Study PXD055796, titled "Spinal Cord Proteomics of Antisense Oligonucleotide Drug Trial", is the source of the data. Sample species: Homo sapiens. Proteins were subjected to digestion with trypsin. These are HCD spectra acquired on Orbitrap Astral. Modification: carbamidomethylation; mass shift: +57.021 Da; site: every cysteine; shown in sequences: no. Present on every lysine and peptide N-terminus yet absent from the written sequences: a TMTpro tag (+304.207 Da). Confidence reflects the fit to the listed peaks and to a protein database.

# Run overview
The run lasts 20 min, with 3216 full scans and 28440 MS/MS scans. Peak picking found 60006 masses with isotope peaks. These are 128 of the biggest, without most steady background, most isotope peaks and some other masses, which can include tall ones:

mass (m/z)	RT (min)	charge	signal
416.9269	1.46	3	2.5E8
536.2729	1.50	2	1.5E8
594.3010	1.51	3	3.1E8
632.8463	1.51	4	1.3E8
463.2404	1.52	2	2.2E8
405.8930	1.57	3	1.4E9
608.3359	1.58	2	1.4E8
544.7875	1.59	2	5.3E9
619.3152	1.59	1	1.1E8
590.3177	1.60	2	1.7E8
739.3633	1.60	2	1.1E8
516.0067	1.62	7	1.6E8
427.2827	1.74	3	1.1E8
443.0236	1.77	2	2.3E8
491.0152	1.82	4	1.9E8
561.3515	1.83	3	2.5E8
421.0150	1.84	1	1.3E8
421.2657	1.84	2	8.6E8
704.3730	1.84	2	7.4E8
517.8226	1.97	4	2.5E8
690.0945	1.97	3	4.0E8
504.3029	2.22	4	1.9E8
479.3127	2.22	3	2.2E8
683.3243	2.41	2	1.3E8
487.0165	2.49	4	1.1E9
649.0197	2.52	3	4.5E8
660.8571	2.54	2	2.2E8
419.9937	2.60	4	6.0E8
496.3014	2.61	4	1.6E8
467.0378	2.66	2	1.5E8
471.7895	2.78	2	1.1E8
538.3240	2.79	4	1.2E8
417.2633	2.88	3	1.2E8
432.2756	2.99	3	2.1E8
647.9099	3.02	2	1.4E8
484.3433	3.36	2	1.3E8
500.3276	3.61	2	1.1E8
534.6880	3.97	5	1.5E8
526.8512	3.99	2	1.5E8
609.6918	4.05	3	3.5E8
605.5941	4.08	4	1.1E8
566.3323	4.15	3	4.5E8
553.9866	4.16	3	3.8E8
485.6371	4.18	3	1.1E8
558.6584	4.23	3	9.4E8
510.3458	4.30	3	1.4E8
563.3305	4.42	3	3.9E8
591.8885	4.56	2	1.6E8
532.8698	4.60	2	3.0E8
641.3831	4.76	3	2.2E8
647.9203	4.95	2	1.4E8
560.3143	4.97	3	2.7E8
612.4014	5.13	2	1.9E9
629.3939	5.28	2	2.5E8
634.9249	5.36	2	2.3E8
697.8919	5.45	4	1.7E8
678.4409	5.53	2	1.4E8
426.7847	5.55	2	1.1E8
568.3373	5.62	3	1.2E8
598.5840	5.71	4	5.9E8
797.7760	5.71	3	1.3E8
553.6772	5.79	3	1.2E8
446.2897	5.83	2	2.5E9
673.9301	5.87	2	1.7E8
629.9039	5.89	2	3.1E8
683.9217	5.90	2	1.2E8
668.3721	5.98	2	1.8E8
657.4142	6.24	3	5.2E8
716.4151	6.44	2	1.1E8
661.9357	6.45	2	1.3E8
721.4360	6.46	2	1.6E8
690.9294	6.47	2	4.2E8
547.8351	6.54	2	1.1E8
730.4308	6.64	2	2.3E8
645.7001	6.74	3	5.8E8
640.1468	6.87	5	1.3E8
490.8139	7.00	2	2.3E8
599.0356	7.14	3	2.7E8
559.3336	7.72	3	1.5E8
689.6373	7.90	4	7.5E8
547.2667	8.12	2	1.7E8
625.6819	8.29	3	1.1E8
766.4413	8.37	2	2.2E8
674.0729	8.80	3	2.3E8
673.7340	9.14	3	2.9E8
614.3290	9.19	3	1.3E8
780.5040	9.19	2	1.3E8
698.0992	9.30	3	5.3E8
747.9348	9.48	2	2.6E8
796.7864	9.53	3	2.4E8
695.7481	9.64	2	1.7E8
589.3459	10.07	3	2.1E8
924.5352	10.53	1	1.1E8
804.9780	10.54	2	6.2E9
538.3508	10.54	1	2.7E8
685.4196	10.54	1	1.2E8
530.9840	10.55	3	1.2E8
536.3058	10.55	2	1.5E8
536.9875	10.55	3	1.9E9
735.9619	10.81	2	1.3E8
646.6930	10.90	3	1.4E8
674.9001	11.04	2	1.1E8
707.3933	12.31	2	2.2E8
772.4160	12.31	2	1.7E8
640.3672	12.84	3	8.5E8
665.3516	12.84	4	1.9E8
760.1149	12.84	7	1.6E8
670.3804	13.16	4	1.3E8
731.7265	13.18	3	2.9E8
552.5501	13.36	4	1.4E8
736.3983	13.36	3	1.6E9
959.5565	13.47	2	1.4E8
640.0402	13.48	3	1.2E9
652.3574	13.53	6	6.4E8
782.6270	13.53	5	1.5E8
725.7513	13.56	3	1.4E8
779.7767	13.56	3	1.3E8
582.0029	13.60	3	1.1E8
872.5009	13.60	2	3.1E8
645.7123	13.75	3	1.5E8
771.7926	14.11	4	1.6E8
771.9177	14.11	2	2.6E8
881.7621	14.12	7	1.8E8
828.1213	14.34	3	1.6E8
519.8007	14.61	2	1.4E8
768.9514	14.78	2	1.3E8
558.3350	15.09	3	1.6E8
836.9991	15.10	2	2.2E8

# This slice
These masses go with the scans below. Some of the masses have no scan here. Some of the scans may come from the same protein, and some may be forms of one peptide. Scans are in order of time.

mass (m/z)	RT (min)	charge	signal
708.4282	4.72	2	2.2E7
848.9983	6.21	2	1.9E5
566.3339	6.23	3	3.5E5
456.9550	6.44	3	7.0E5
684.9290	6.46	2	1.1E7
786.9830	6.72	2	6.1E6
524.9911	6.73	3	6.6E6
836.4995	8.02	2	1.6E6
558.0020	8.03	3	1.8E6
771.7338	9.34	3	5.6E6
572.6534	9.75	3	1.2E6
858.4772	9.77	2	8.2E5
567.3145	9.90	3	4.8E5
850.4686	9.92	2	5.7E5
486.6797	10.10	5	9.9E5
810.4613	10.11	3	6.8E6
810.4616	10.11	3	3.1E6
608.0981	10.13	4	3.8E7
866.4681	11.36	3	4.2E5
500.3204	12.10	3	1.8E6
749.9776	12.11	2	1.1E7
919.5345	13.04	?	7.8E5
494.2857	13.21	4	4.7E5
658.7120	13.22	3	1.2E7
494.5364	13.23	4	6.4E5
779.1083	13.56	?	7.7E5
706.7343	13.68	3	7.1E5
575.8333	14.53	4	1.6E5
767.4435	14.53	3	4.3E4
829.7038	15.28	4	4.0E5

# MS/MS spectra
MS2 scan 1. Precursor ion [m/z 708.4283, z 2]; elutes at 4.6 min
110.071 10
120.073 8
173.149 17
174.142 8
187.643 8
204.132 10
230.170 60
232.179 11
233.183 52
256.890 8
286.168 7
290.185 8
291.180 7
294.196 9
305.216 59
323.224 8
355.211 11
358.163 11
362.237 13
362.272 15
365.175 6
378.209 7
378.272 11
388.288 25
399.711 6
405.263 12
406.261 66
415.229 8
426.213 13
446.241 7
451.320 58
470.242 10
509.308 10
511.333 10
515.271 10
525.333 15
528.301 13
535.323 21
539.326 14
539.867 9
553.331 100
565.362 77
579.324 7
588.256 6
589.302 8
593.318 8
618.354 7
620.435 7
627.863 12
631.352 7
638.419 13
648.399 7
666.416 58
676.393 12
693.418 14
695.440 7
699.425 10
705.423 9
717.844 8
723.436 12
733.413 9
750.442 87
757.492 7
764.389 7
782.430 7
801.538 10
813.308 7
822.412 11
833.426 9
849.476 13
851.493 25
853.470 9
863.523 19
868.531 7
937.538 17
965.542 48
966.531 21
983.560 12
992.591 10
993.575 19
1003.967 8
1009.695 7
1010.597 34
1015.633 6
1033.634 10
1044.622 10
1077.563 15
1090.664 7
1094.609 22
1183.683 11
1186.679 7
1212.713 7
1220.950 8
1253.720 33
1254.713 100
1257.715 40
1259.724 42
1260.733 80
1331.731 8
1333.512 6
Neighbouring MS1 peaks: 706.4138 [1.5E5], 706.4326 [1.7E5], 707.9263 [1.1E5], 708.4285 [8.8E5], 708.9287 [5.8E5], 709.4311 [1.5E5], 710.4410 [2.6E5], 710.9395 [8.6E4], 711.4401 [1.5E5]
Sequence: TFLGQNK 0.99
Identified fragments: cleaved tag 305.216, b1 406.261, internal-FLGQ 446.241, y1 451.320, a2 525.333, b2-H2O 535.323, b2 553.331, y2 565.362, a3 638.419, b3-H2O 648.399, b3 666.416, y3-NH3 676.393, y3 693.418, a4 695.440, p-H2O²⁺ 699.425, b4-H2O 705.423, b4 723.436, y4-NH3 733.413, y4 750.442, b5 851.493, y5 863.523, a6 937.538, b6 965.542, y6-NH3 993.575, y6 1010.597

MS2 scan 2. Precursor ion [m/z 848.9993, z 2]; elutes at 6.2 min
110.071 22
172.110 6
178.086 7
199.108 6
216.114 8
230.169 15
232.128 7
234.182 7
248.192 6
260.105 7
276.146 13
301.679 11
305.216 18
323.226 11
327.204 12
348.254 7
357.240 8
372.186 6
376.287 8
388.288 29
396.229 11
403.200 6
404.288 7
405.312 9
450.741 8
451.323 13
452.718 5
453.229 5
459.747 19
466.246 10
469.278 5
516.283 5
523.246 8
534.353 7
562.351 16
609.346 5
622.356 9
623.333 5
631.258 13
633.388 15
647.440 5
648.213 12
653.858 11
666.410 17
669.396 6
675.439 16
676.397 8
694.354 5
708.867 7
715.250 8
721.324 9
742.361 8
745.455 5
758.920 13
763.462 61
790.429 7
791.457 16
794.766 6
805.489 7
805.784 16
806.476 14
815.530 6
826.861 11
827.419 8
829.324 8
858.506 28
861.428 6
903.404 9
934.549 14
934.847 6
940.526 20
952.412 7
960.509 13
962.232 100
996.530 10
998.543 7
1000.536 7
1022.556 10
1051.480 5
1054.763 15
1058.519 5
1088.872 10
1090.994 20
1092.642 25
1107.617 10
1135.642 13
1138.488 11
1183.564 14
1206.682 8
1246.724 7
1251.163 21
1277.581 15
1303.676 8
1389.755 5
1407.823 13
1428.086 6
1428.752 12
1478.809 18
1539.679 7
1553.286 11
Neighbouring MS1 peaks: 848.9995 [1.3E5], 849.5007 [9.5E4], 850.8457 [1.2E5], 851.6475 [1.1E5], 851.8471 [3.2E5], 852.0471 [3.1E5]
Sequence: VSALMQPSQK 0.99
Identified fragments: cleaved tag 305.216, a1 376.287, b1 404.288, y1 451.323, a3 534.353, b3 562.351, a4 647.440, y3 666.410, b4 675.439, y4-H2O 745.455, y4 763.462, b5 806.476, b6 934.549, y6 1022.556, y7 1135.642, y8 1206.682

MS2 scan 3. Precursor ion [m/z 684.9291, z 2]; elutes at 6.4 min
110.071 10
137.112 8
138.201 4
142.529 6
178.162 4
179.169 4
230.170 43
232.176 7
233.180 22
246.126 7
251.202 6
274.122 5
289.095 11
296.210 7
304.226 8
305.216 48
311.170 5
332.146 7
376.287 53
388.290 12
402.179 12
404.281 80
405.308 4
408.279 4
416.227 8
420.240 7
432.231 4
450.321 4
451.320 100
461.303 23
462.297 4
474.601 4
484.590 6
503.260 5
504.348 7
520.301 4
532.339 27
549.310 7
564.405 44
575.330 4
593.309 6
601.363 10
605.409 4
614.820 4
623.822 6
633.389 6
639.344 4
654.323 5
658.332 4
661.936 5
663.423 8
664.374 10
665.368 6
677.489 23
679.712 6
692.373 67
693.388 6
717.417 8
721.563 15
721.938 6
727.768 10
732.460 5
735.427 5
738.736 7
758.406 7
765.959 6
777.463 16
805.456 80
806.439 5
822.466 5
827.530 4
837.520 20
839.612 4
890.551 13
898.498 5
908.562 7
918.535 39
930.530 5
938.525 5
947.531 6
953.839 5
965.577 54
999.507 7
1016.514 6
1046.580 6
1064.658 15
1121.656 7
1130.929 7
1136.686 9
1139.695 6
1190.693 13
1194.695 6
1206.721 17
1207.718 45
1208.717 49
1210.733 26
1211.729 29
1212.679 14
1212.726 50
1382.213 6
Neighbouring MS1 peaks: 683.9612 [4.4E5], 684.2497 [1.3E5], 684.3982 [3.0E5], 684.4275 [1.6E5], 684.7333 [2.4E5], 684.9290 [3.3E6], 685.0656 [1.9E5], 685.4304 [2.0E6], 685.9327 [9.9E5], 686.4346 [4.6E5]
Sequence: VGACILK 0.99
Identified fragments: internal-CI-CO 246.126, internal-CI 274.122, internal-GAC 289.095, cleaved tag 305.216, a1 376.287, internal-GACI 402.179, b1 404.281, y1 451.320, b2 461.303, a3 504.348, b3 532.339, y2 564.405, a4 664.374, y3 677.489, b4 692.373, a5 777.463, b5 805.456, y4 837.520, y5 908.562, b6 918.535, y6 965.577

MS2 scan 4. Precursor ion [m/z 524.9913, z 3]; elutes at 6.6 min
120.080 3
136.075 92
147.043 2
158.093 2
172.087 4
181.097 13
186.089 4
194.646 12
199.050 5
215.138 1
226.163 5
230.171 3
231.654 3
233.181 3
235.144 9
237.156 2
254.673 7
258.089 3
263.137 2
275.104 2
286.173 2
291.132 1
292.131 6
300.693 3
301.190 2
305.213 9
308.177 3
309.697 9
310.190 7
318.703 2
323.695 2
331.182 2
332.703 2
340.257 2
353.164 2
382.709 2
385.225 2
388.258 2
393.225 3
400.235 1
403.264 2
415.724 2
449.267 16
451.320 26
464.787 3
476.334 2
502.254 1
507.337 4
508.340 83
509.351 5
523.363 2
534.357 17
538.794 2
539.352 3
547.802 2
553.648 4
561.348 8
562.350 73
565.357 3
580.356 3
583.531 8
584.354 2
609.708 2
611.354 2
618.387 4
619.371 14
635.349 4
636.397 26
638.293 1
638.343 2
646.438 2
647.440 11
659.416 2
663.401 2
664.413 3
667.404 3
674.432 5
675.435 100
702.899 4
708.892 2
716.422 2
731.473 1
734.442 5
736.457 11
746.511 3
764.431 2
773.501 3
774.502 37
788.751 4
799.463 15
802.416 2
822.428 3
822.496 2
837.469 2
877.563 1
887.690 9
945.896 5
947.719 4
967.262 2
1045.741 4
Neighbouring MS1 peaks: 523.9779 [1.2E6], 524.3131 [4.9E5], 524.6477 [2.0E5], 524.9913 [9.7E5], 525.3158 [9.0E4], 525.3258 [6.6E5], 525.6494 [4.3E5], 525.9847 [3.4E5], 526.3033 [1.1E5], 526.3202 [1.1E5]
Sequence: SGLLVYQGK 0.99
Identified fragments: Y immonium 136.075, internal-QG-CO 158.093, internal-QG 186.089, y1²⁺ 226.163, internal-VY-CO 235.144, y2²⁺ 254.673, internal-VY 263.137, internal-YQ 292.131, cleaved tag 305.213, y3-NH3²⁺ 310.190, y3²⁺ 318.703, y4²⁺ 400.235, b2 449.267, y1 451.320, y2 508.340, a3 534.357, b3 562.350, y3-H2O 618.387, y3-NH3 619.371, y3 636.397, a4 647.440, b4 675.435, a5 746.511, b5 774.502, y4 799.463

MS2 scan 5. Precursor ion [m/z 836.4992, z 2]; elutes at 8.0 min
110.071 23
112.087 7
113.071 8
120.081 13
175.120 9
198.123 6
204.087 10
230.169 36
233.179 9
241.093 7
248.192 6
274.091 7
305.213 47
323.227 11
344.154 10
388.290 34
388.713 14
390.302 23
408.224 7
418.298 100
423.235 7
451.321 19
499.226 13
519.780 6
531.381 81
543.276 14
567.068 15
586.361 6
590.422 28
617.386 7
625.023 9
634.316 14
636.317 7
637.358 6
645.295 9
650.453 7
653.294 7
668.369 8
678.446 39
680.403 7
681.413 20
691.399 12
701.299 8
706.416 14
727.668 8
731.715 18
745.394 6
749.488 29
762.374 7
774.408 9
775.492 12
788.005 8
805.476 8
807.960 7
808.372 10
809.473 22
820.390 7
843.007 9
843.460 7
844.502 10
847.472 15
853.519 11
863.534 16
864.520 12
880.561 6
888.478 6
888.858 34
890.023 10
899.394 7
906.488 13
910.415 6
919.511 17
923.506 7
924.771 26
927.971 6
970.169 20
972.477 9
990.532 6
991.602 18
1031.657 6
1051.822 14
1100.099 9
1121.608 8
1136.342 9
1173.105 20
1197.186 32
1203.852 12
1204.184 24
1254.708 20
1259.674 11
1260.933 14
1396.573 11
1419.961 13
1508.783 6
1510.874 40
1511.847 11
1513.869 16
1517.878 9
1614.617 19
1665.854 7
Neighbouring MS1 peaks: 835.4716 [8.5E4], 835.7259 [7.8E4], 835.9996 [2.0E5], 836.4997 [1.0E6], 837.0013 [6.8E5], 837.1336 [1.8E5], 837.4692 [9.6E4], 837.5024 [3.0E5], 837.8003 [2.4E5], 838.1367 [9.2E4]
Sequence: LLFANQTEK 0.99
Identified fragments: F immonium 120.081, cleaved tag 305.213, internal-NQT 344.154, a1 390.302, b1 418.298, y1 451.321, b2 531.381, a3 650.453, b3 678.446, y3 681.413, b4 749.488, y4 809.473, b5 863.534, y5-NH3 906.488, y5 923.506, b6 991.602, y8 1254.708

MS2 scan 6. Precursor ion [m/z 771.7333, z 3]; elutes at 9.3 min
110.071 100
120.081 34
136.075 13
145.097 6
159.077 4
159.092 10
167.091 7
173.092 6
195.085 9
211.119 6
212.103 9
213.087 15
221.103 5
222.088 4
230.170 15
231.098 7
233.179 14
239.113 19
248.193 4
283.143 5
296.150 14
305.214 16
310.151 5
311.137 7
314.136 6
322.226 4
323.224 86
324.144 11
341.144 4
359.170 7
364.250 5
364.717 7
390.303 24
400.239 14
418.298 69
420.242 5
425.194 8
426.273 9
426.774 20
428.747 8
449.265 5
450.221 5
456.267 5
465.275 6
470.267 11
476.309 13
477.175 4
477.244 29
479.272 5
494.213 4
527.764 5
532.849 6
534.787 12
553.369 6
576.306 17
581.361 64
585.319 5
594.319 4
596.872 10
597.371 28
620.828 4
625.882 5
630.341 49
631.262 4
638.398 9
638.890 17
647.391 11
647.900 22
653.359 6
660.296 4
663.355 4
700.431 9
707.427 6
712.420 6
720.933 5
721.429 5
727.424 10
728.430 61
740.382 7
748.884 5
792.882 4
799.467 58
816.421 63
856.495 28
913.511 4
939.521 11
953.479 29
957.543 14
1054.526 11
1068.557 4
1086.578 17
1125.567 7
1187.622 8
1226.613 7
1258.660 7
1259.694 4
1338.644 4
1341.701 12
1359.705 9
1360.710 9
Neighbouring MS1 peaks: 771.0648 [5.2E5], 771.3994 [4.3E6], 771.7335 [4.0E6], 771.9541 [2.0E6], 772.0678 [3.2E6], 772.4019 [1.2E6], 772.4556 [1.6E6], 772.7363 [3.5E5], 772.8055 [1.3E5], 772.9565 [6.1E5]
Sequence: no confident match

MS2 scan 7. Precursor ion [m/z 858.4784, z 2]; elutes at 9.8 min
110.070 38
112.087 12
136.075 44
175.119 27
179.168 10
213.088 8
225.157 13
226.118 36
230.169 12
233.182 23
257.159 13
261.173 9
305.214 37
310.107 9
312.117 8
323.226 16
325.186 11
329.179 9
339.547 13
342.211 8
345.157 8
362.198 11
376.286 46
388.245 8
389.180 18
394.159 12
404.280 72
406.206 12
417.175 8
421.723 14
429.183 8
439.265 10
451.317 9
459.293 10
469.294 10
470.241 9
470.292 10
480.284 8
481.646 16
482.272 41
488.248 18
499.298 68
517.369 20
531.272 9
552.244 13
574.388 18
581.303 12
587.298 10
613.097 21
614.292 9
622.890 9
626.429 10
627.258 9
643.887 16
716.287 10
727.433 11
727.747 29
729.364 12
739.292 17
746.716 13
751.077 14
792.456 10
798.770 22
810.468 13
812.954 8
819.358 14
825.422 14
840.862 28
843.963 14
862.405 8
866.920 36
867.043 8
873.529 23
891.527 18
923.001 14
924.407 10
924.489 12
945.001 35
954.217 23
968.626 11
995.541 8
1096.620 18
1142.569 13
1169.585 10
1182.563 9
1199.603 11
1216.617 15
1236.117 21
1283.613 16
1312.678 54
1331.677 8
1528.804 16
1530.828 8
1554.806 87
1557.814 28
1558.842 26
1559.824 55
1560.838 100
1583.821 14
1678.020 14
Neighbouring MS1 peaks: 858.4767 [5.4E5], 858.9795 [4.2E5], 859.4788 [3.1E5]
Sequence: VIGMSVYYPQVR 0.99
Identified fragments: R-NH3 immonium 112.087, Y immonium 136.075, y1 175.119, y2-NH3 257.159, cleaved tag 305.214, internal-PQV 325.186, a1 376.286, internal-YPQ 389.180, b1 404.280, y4-NH3 482.272, internal-YPQV 488.248, y4 499.298, b2 517.369, internal-YYPQ 552.244, b3 574.388, b5 792.456, y6 825.422, b6-H2O 873.529, b6 891.527, y7 924.489, y9 1142.569, y10-NH3 1182.563, y10 1199.603, y11 1312.678

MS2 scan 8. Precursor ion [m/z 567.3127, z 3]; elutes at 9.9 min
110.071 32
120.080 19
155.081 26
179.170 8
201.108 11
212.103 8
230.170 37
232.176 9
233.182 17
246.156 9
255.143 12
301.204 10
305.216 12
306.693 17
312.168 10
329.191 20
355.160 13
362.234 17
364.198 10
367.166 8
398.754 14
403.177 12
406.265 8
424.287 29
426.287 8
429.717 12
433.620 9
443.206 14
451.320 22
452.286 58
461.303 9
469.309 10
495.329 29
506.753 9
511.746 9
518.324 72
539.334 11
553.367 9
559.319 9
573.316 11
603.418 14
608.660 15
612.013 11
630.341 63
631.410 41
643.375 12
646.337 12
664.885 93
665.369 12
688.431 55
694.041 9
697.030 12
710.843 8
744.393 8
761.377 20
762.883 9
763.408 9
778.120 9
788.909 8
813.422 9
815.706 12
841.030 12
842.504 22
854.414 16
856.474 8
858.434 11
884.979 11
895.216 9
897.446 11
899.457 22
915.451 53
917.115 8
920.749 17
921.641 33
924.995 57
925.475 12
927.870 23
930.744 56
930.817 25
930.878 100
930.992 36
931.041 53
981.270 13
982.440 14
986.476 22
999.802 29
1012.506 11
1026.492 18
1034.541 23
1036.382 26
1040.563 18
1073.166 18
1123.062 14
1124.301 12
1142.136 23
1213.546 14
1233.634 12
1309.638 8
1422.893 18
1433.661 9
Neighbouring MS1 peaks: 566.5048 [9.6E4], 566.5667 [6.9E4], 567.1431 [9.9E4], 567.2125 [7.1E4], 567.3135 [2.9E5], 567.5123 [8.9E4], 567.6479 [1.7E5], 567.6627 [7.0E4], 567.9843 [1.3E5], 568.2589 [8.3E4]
Sequence: GVGLGPGPMGLMGPR 0.99
Identified fragments: internal-GPG 212.103, y2-NH3 255.143, cleaved tag 305.216, y3-NH3 312.168, y3 329.191, b1 362.234, y8²⁺ 429.717, y4-NH3 443.206, b2 461.303, y10²⁺ 506.753, b3 518.324, y5 573.316, y6 630.341, b4 631.410, b5 688.431, y7 761.377, b7 842.504, y8 858.434, y9 915.451, y10 1012.506

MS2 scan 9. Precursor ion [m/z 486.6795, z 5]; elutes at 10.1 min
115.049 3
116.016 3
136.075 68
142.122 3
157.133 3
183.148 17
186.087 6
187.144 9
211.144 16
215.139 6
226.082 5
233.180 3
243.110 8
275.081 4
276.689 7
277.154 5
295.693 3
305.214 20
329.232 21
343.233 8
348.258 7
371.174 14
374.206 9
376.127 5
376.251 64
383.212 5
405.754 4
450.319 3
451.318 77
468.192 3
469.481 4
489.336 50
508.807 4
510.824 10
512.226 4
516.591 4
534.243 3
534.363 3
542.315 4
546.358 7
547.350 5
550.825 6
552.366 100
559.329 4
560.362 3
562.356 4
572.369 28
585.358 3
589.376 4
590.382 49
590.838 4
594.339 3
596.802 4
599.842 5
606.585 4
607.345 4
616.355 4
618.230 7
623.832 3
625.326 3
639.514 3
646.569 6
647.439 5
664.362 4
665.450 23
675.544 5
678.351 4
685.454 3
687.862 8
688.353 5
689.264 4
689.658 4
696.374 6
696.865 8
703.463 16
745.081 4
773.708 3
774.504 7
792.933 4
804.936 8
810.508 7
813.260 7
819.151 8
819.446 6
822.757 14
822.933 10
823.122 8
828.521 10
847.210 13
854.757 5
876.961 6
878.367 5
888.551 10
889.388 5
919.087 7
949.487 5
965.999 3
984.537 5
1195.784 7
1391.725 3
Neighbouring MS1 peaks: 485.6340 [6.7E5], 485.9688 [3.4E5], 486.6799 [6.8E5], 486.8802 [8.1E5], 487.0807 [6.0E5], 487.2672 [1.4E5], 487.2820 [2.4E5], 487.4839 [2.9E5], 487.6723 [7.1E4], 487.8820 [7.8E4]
Sequence: AITIANQTNCPLYITK 0.99
Identified fragments: Y immonium 136.075, internal-PL-CO 183.148, internal-AN 186.087, internal-IT-CO 187.144, internal-PL 211.144, internal-IT 215.139, internal-NQ 243.110, internal-NC 275.081, y2²⁺ 276.689, internal-LY 277.154, cleaved tag 305.214, a1 348.258, internal-CPL 371.174, internal-PLY 374.206, internal-TNC 376.127, b1 376.251, y4-H2O²⁺ 405.754, y1 451.318, b2 489.336, y6-H2O²⁺ 510.824, y2 552.366, b3-H2O 572.369, b3 590.382, y7-H2O²⁺ 590.838, y7²⁺ 599.842, y3-H2O 647.439, y3 665.450, b4-H2O 685.454, b4 703.463, b5 774.504, y4-H2O 810.508, y4 828.521, b6 888.551, b10 1391.725

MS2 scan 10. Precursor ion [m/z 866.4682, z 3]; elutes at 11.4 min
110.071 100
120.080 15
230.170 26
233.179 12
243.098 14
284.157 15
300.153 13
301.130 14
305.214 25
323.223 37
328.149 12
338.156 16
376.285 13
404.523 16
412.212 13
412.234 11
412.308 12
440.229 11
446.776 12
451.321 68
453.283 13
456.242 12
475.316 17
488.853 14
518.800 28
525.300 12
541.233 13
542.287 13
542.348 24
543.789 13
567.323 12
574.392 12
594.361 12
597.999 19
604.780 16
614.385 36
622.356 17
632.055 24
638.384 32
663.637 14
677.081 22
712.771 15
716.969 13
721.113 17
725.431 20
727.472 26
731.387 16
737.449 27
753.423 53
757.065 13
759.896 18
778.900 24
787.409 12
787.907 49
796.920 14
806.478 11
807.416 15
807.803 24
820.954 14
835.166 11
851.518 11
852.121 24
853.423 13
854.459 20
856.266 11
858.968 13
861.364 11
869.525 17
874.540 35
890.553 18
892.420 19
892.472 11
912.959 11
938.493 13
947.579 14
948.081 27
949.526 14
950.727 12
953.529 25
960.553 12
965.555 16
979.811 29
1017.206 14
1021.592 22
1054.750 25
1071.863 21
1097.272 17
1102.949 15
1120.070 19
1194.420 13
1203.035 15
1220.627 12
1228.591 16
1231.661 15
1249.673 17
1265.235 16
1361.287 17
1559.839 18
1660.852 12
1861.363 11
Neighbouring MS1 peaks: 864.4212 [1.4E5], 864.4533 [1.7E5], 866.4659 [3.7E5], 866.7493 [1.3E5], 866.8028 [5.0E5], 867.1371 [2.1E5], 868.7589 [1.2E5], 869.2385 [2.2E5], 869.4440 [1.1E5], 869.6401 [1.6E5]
Sequence: YGIVLDAGSSHTSMFIYK 0.99
Identified fragments: H immonium 110.071, F immonium 120.080, internal-LDA 300.153, cleaved tag 305.214, y1 451.321, b2 525.300, y2 614.385, b3 638.384, y3 727.472, b4 737.449, b13-H2O²⁺ 787.907, b13²⁺ 796.920, b14-H2O²⁺ 853.423, y4 874.540, b6 965.555, b10-H2O 1249.673

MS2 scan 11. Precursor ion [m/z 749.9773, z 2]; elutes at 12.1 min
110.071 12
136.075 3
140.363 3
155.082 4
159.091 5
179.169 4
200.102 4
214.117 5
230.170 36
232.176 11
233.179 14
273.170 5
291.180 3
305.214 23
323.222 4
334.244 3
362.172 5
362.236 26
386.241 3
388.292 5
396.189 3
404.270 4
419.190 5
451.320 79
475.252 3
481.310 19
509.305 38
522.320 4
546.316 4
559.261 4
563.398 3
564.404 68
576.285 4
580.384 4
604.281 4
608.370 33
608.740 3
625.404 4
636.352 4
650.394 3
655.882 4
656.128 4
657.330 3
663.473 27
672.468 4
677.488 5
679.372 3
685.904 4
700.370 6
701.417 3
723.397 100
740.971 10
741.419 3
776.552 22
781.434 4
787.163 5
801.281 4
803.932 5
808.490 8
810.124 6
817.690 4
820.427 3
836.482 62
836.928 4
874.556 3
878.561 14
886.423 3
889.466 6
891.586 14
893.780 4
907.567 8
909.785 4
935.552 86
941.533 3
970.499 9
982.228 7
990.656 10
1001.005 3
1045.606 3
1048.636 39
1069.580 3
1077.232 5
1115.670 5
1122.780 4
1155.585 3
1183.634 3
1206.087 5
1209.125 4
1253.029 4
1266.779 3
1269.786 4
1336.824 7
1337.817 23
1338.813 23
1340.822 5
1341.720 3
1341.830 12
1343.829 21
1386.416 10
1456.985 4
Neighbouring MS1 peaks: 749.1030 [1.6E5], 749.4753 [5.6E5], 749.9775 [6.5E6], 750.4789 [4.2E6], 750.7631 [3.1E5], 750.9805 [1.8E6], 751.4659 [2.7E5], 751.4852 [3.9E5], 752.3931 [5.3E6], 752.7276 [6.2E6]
Sequence: GFVDLVIK 0.99
Identified fragments: cleaved tag 305.214, a1 334.244, internal-FVD 362.172, b1 362.236, y1 451.320, internal-FVDL 475.252, a2 481.310, b2 509.305, y2 564.404, a3 580.384, b3 608.370, y3 663.473, b4 723.397, p-H2O²⁺ 740.971, y4 776.552, a5 808.490, b5 836.482, y5-NH3 874.556, y5 891.586, b6 935.552, y6 990.656, b7 1048.636

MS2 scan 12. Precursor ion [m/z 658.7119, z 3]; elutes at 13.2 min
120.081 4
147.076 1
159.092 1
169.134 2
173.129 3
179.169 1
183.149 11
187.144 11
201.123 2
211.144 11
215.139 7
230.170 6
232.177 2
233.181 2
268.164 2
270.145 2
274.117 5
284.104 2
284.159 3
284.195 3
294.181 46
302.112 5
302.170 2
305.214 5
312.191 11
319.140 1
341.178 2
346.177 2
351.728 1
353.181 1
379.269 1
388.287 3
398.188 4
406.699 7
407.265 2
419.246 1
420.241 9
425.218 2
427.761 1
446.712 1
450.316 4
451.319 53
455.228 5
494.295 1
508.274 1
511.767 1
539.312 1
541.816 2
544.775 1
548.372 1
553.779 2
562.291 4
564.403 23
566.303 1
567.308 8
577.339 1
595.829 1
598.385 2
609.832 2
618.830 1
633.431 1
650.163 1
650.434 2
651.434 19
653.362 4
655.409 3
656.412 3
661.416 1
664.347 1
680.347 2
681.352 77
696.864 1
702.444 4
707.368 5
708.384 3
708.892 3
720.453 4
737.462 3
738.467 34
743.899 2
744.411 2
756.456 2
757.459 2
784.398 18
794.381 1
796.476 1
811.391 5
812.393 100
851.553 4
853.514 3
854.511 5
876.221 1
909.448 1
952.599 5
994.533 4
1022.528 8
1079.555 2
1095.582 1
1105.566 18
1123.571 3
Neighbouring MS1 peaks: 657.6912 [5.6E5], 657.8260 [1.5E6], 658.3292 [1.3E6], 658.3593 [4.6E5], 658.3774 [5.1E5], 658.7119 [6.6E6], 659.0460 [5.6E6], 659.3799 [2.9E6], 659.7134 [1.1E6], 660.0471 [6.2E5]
Sequence: DFNMPLTISSLK 0.99
Identified fragments: F immonium 120.081, internal-IS-CO 173.129, internal-PL-CO 183.149, internal-LT-CO 187.144, internal-IS 201.123, internal-PL 211.144, internal-LT 215.139, internal-TIS-H2O 284.159, internal-PLT-H2O 294.181, internal-TIS 302.170, cleaved tag 305.214, internal-PLT 312.191, b1 420.241, y1 451.319, a2 539.312, y2 564.403, b2 567.308, y3-H2O 633.431, y3 651.434, a3 653.362, b3 681.352, y4-H2O 720.453, y4 738.467, a4 784.398, b4-H2O 794.381, b4 812.393, y5 851.553, b5 909.448, y6 952.599, a6 994.533, b6 1022.528, a7 1095.582, b7-H2O 1105.566, b7 1123.571

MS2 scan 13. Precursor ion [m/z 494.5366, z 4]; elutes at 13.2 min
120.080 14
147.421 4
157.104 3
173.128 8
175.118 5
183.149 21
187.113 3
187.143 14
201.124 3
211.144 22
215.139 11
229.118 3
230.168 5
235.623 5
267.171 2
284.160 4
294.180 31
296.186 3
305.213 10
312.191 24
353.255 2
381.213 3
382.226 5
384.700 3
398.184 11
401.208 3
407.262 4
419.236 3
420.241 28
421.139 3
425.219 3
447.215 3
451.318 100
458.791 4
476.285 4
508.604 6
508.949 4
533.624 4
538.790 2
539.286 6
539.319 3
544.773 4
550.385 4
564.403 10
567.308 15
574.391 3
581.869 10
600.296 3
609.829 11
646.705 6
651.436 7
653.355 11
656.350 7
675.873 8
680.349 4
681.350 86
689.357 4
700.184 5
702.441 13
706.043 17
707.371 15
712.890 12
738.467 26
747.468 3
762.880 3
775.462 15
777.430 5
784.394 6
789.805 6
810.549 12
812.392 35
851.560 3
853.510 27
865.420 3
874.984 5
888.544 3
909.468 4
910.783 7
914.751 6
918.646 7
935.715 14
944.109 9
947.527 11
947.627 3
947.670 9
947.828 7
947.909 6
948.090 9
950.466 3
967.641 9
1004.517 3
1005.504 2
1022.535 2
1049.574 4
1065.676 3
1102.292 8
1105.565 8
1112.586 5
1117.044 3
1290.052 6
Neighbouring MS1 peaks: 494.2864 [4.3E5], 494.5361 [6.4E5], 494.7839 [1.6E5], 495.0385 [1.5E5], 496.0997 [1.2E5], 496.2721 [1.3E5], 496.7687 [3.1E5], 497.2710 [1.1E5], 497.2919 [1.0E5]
Sequence: DFNMPLTISSLK via the M+1 peak 0.99
Identified fragments: F immonium 120.080, internal-PLT-H2O 294.180, cleaved tag 305.213, internal-PLT 312.191, b1 420.241, y1 451.318, a2 539.319, y2 564.403, b2 567.308, y8²⁺ 581.869, y3 651.436, a3 653.355, b3 681.350, y4 738.467, a4 784.394, b4 812.392, y5 851.560, b6-H2O 1004.517, b6-NH3 1005.504, b6 1022.535, y7 1065.676, b7-H2O 1105.565

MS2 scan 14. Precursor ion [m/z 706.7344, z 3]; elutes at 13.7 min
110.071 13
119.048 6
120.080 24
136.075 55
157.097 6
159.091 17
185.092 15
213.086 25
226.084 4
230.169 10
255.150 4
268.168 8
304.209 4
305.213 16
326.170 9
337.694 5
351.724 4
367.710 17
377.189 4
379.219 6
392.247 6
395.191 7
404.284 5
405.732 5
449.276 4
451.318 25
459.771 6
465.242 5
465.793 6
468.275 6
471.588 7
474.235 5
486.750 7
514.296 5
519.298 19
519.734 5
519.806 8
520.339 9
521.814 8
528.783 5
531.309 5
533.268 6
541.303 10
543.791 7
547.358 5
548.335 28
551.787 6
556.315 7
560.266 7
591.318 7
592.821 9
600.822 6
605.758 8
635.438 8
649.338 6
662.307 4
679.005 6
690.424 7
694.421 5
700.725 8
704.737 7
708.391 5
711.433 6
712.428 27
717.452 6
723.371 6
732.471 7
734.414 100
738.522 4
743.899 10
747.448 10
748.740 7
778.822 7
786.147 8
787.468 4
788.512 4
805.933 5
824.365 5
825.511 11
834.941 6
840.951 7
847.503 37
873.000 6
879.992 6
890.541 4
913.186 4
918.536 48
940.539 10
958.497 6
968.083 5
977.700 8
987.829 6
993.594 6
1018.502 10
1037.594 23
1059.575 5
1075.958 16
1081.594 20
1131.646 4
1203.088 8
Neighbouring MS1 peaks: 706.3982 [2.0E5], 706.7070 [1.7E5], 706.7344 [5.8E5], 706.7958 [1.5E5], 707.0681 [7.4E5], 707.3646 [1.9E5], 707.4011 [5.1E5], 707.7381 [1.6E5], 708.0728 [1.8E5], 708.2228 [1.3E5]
Sequence: SGVWLAYPDINFK 0.99
Identified fragments: F immonium 120.080, Y immonium 136.075, internal-GV 157.097, W immonium 159.091, internal-PD-CO 185.092, internal-PD 213.086, cleaved tag 305.213, internal-PDI 326.170, b1 392.247, y1 451.318, y6²⁺ 519.298, a3 520.339, b3 548.335, y7²⁺ 600.822, y3-H2O 694.421, p-H2O³⁺ 700.725, y3 712.428, b4 734.414, y4 825.511, b5 847.503, a6 890.541, b6 918.536, y5 940.539, y6 1037.594, b7 1081.594

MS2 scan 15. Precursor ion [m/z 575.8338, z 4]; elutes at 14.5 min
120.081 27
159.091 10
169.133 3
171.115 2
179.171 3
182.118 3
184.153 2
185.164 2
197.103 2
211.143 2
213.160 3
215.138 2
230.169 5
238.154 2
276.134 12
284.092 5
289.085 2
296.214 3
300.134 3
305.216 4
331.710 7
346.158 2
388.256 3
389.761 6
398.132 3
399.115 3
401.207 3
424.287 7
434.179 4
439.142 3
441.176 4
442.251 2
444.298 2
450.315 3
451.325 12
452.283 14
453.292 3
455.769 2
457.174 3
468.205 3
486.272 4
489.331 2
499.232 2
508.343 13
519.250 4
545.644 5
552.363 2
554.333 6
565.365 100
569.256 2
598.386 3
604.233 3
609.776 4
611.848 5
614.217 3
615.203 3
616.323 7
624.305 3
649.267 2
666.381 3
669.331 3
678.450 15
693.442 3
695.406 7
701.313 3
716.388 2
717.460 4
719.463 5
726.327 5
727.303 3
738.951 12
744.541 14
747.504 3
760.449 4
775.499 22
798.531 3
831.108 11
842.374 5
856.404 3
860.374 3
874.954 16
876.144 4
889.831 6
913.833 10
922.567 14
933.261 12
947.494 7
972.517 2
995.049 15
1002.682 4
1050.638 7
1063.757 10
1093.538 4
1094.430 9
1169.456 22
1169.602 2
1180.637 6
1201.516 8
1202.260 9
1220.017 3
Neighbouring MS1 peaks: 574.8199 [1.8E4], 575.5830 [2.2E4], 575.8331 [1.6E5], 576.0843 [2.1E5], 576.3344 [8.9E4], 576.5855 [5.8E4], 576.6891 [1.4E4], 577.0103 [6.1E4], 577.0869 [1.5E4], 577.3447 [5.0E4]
Sequence: FIPIFQGDDSVVIGGK 0.99
Identified fragments: F immonium 120.081, cleaved tag 305.216, internal-DSVV 401.207, a1 424.287, y1 451.325, b1 452.283, internal-PIFQ 486.272, y2 508.343, b2 565.365, y4 678.450, b4 775.499, b5 922.567, b6 1050.638

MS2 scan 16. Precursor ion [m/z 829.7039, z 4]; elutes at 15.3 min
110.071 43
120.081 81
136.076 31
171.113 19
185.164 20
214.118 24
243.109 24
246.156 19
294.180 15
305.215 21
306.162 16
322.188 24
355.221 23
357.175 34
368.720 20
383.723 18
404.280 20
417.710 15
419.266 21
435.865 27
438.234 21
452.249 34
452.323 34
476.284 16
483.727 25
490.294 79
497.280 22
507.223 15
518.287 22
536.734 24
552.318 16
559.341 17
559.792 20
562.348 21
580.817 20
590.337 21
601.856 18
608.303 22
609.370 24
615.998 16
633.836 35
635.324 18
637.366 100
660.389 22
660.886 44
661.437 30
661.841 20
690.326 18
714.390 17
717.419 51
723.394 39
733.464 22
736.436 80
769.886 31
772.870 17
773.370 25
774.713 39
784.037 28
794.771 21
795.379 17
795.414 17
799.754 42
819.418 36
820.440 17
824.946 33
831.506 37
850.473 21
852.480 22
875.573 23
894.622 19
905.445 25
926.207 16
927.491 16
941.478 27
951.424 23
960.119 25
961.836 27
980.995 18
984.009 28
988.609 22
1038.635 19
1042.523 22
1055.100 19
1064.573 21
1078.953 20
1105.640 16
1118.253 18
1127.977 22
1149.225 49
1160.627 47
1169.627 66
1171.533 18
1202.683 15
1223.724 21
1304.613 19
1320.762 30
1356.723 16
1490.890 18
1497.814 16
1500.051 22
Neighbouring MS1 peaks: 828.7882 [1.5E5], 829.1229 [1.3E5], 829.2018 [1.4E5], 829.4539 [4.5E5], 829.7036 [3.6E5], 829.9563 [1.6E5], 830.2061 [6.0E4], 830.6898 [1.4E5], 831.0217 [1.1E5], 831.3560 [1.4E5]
Sequence: NAFVNQPTADLHPN(deam)GLPPSYTIILLFR via the M+2 peak 0.80
Identified fragments: H immonium 110.071, F immonium 120.081, Y immonium 136.076, cleaved tag 305.215, y2 322.188, b2 490.294, a3 609.370, b3 637.366, y11²⁺ 660.389, y11²⁺ 13C 660.886, y5 661.437, b4 736.436, p-NH3⁴⁺ 824.946, b5 850.473, y7 875.573, b15²⁺ 941.478, y8 1038.635

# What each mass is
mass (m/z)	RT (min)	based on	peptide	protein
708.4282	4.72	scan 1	TFLGQNK	RUFY3
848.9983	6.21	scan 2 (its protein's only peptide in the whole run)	VSALMQPSQK	TNS3 (rests on one peptide)
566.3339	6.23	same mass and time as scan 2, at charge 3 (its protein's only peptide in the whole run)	VSALMQPSQK	TNS3 (rests on one peptide)
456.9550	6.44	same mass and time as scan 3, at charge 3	VGACILK	PRXL2B
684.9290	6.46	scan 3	VGACILK	PRXL2B
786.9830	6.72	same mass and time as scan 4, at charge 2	SGLLVYQGK	CYB5R3
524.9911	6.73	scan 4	SGLLVYQGK	CYB5R3
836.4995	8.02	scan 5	LLFANQTEK	CYB5R3 (or a close relative)
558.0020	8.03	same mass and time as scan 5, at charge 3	LLFANQTEK	CYB5R3 (or a close relative)
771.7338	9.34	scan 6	no label	-
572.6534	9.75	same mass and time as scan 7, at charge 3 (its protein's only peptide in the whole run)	VIGMSVYYPQVR	FRYL (rests on one peptide)
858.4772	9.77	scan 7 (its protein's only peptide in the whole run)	VIGMSVYYPQVR	FRYL (rests on one peptide)
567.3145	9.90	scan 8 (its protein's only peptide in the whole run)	GVGLGPGPMGLMGPR	COL1A2 (rests on one peptide)
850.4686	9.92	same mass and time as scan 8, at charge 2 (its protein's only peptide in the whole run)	GVGLGPGPMGLMGPR	COL1A2 (rests on one peptide)
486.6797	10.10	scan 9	AITIANQTNCPLYITK	DPYSL2
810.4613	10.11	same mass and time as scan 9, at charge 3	AITIANQTNCPLYITK	DPYSL2
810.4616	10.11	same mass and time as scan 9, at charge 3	AITIANQTNCPLYITK	DPYSL2
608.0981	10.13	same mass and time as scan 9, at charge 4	AITIANQTNCPLYITK	DPYSL2
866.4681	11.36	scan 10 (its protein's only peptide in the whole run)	YGIVLDAGSSHTSMFIYK	ENTPD2 (rests on one peptide)
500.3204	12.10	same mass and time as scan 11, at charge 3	GFVDLVIK	CYB5R3
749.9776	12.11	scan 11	GFVDLVIK	CYB5R3
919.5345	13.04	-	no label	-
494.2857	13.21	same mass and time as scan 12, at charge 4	DFNMPLTISSLK	PDLIM5
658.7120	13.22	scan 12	DFNMPLTISSLK	PDLIM5
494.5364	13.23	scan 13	DFNMPLTISSLK via the M+1 peak	PDLIM5
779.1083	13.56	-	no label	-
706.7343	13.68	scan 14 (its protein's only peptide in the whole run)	SGVWLAYPDINFK	CRYBG3 (rests on one peptide)
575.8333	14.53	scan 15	FIPIFQGDDSVVIGGK	KIF5A
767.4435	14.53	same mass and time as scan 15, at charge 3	FIPIFQGDDSVVIGGK	KIF5A
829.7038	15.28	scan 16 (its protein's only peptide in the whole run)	NAFVNQPTADLHPN(deam)GLPPSYTIILLFR via the M+2 peak (uncertain)	COL12A1, if the peptide is right (rests on one peptide)

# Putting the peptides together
- Scans 4, 5 and 11: 3 peptides of NADH-cytochrome b5 reductase 3 (CYB5R3, P00387). These scans cover residues 104-111, 146-154 and 206-214 of its 301 residues. 1 of the peptides could also come from a close relative.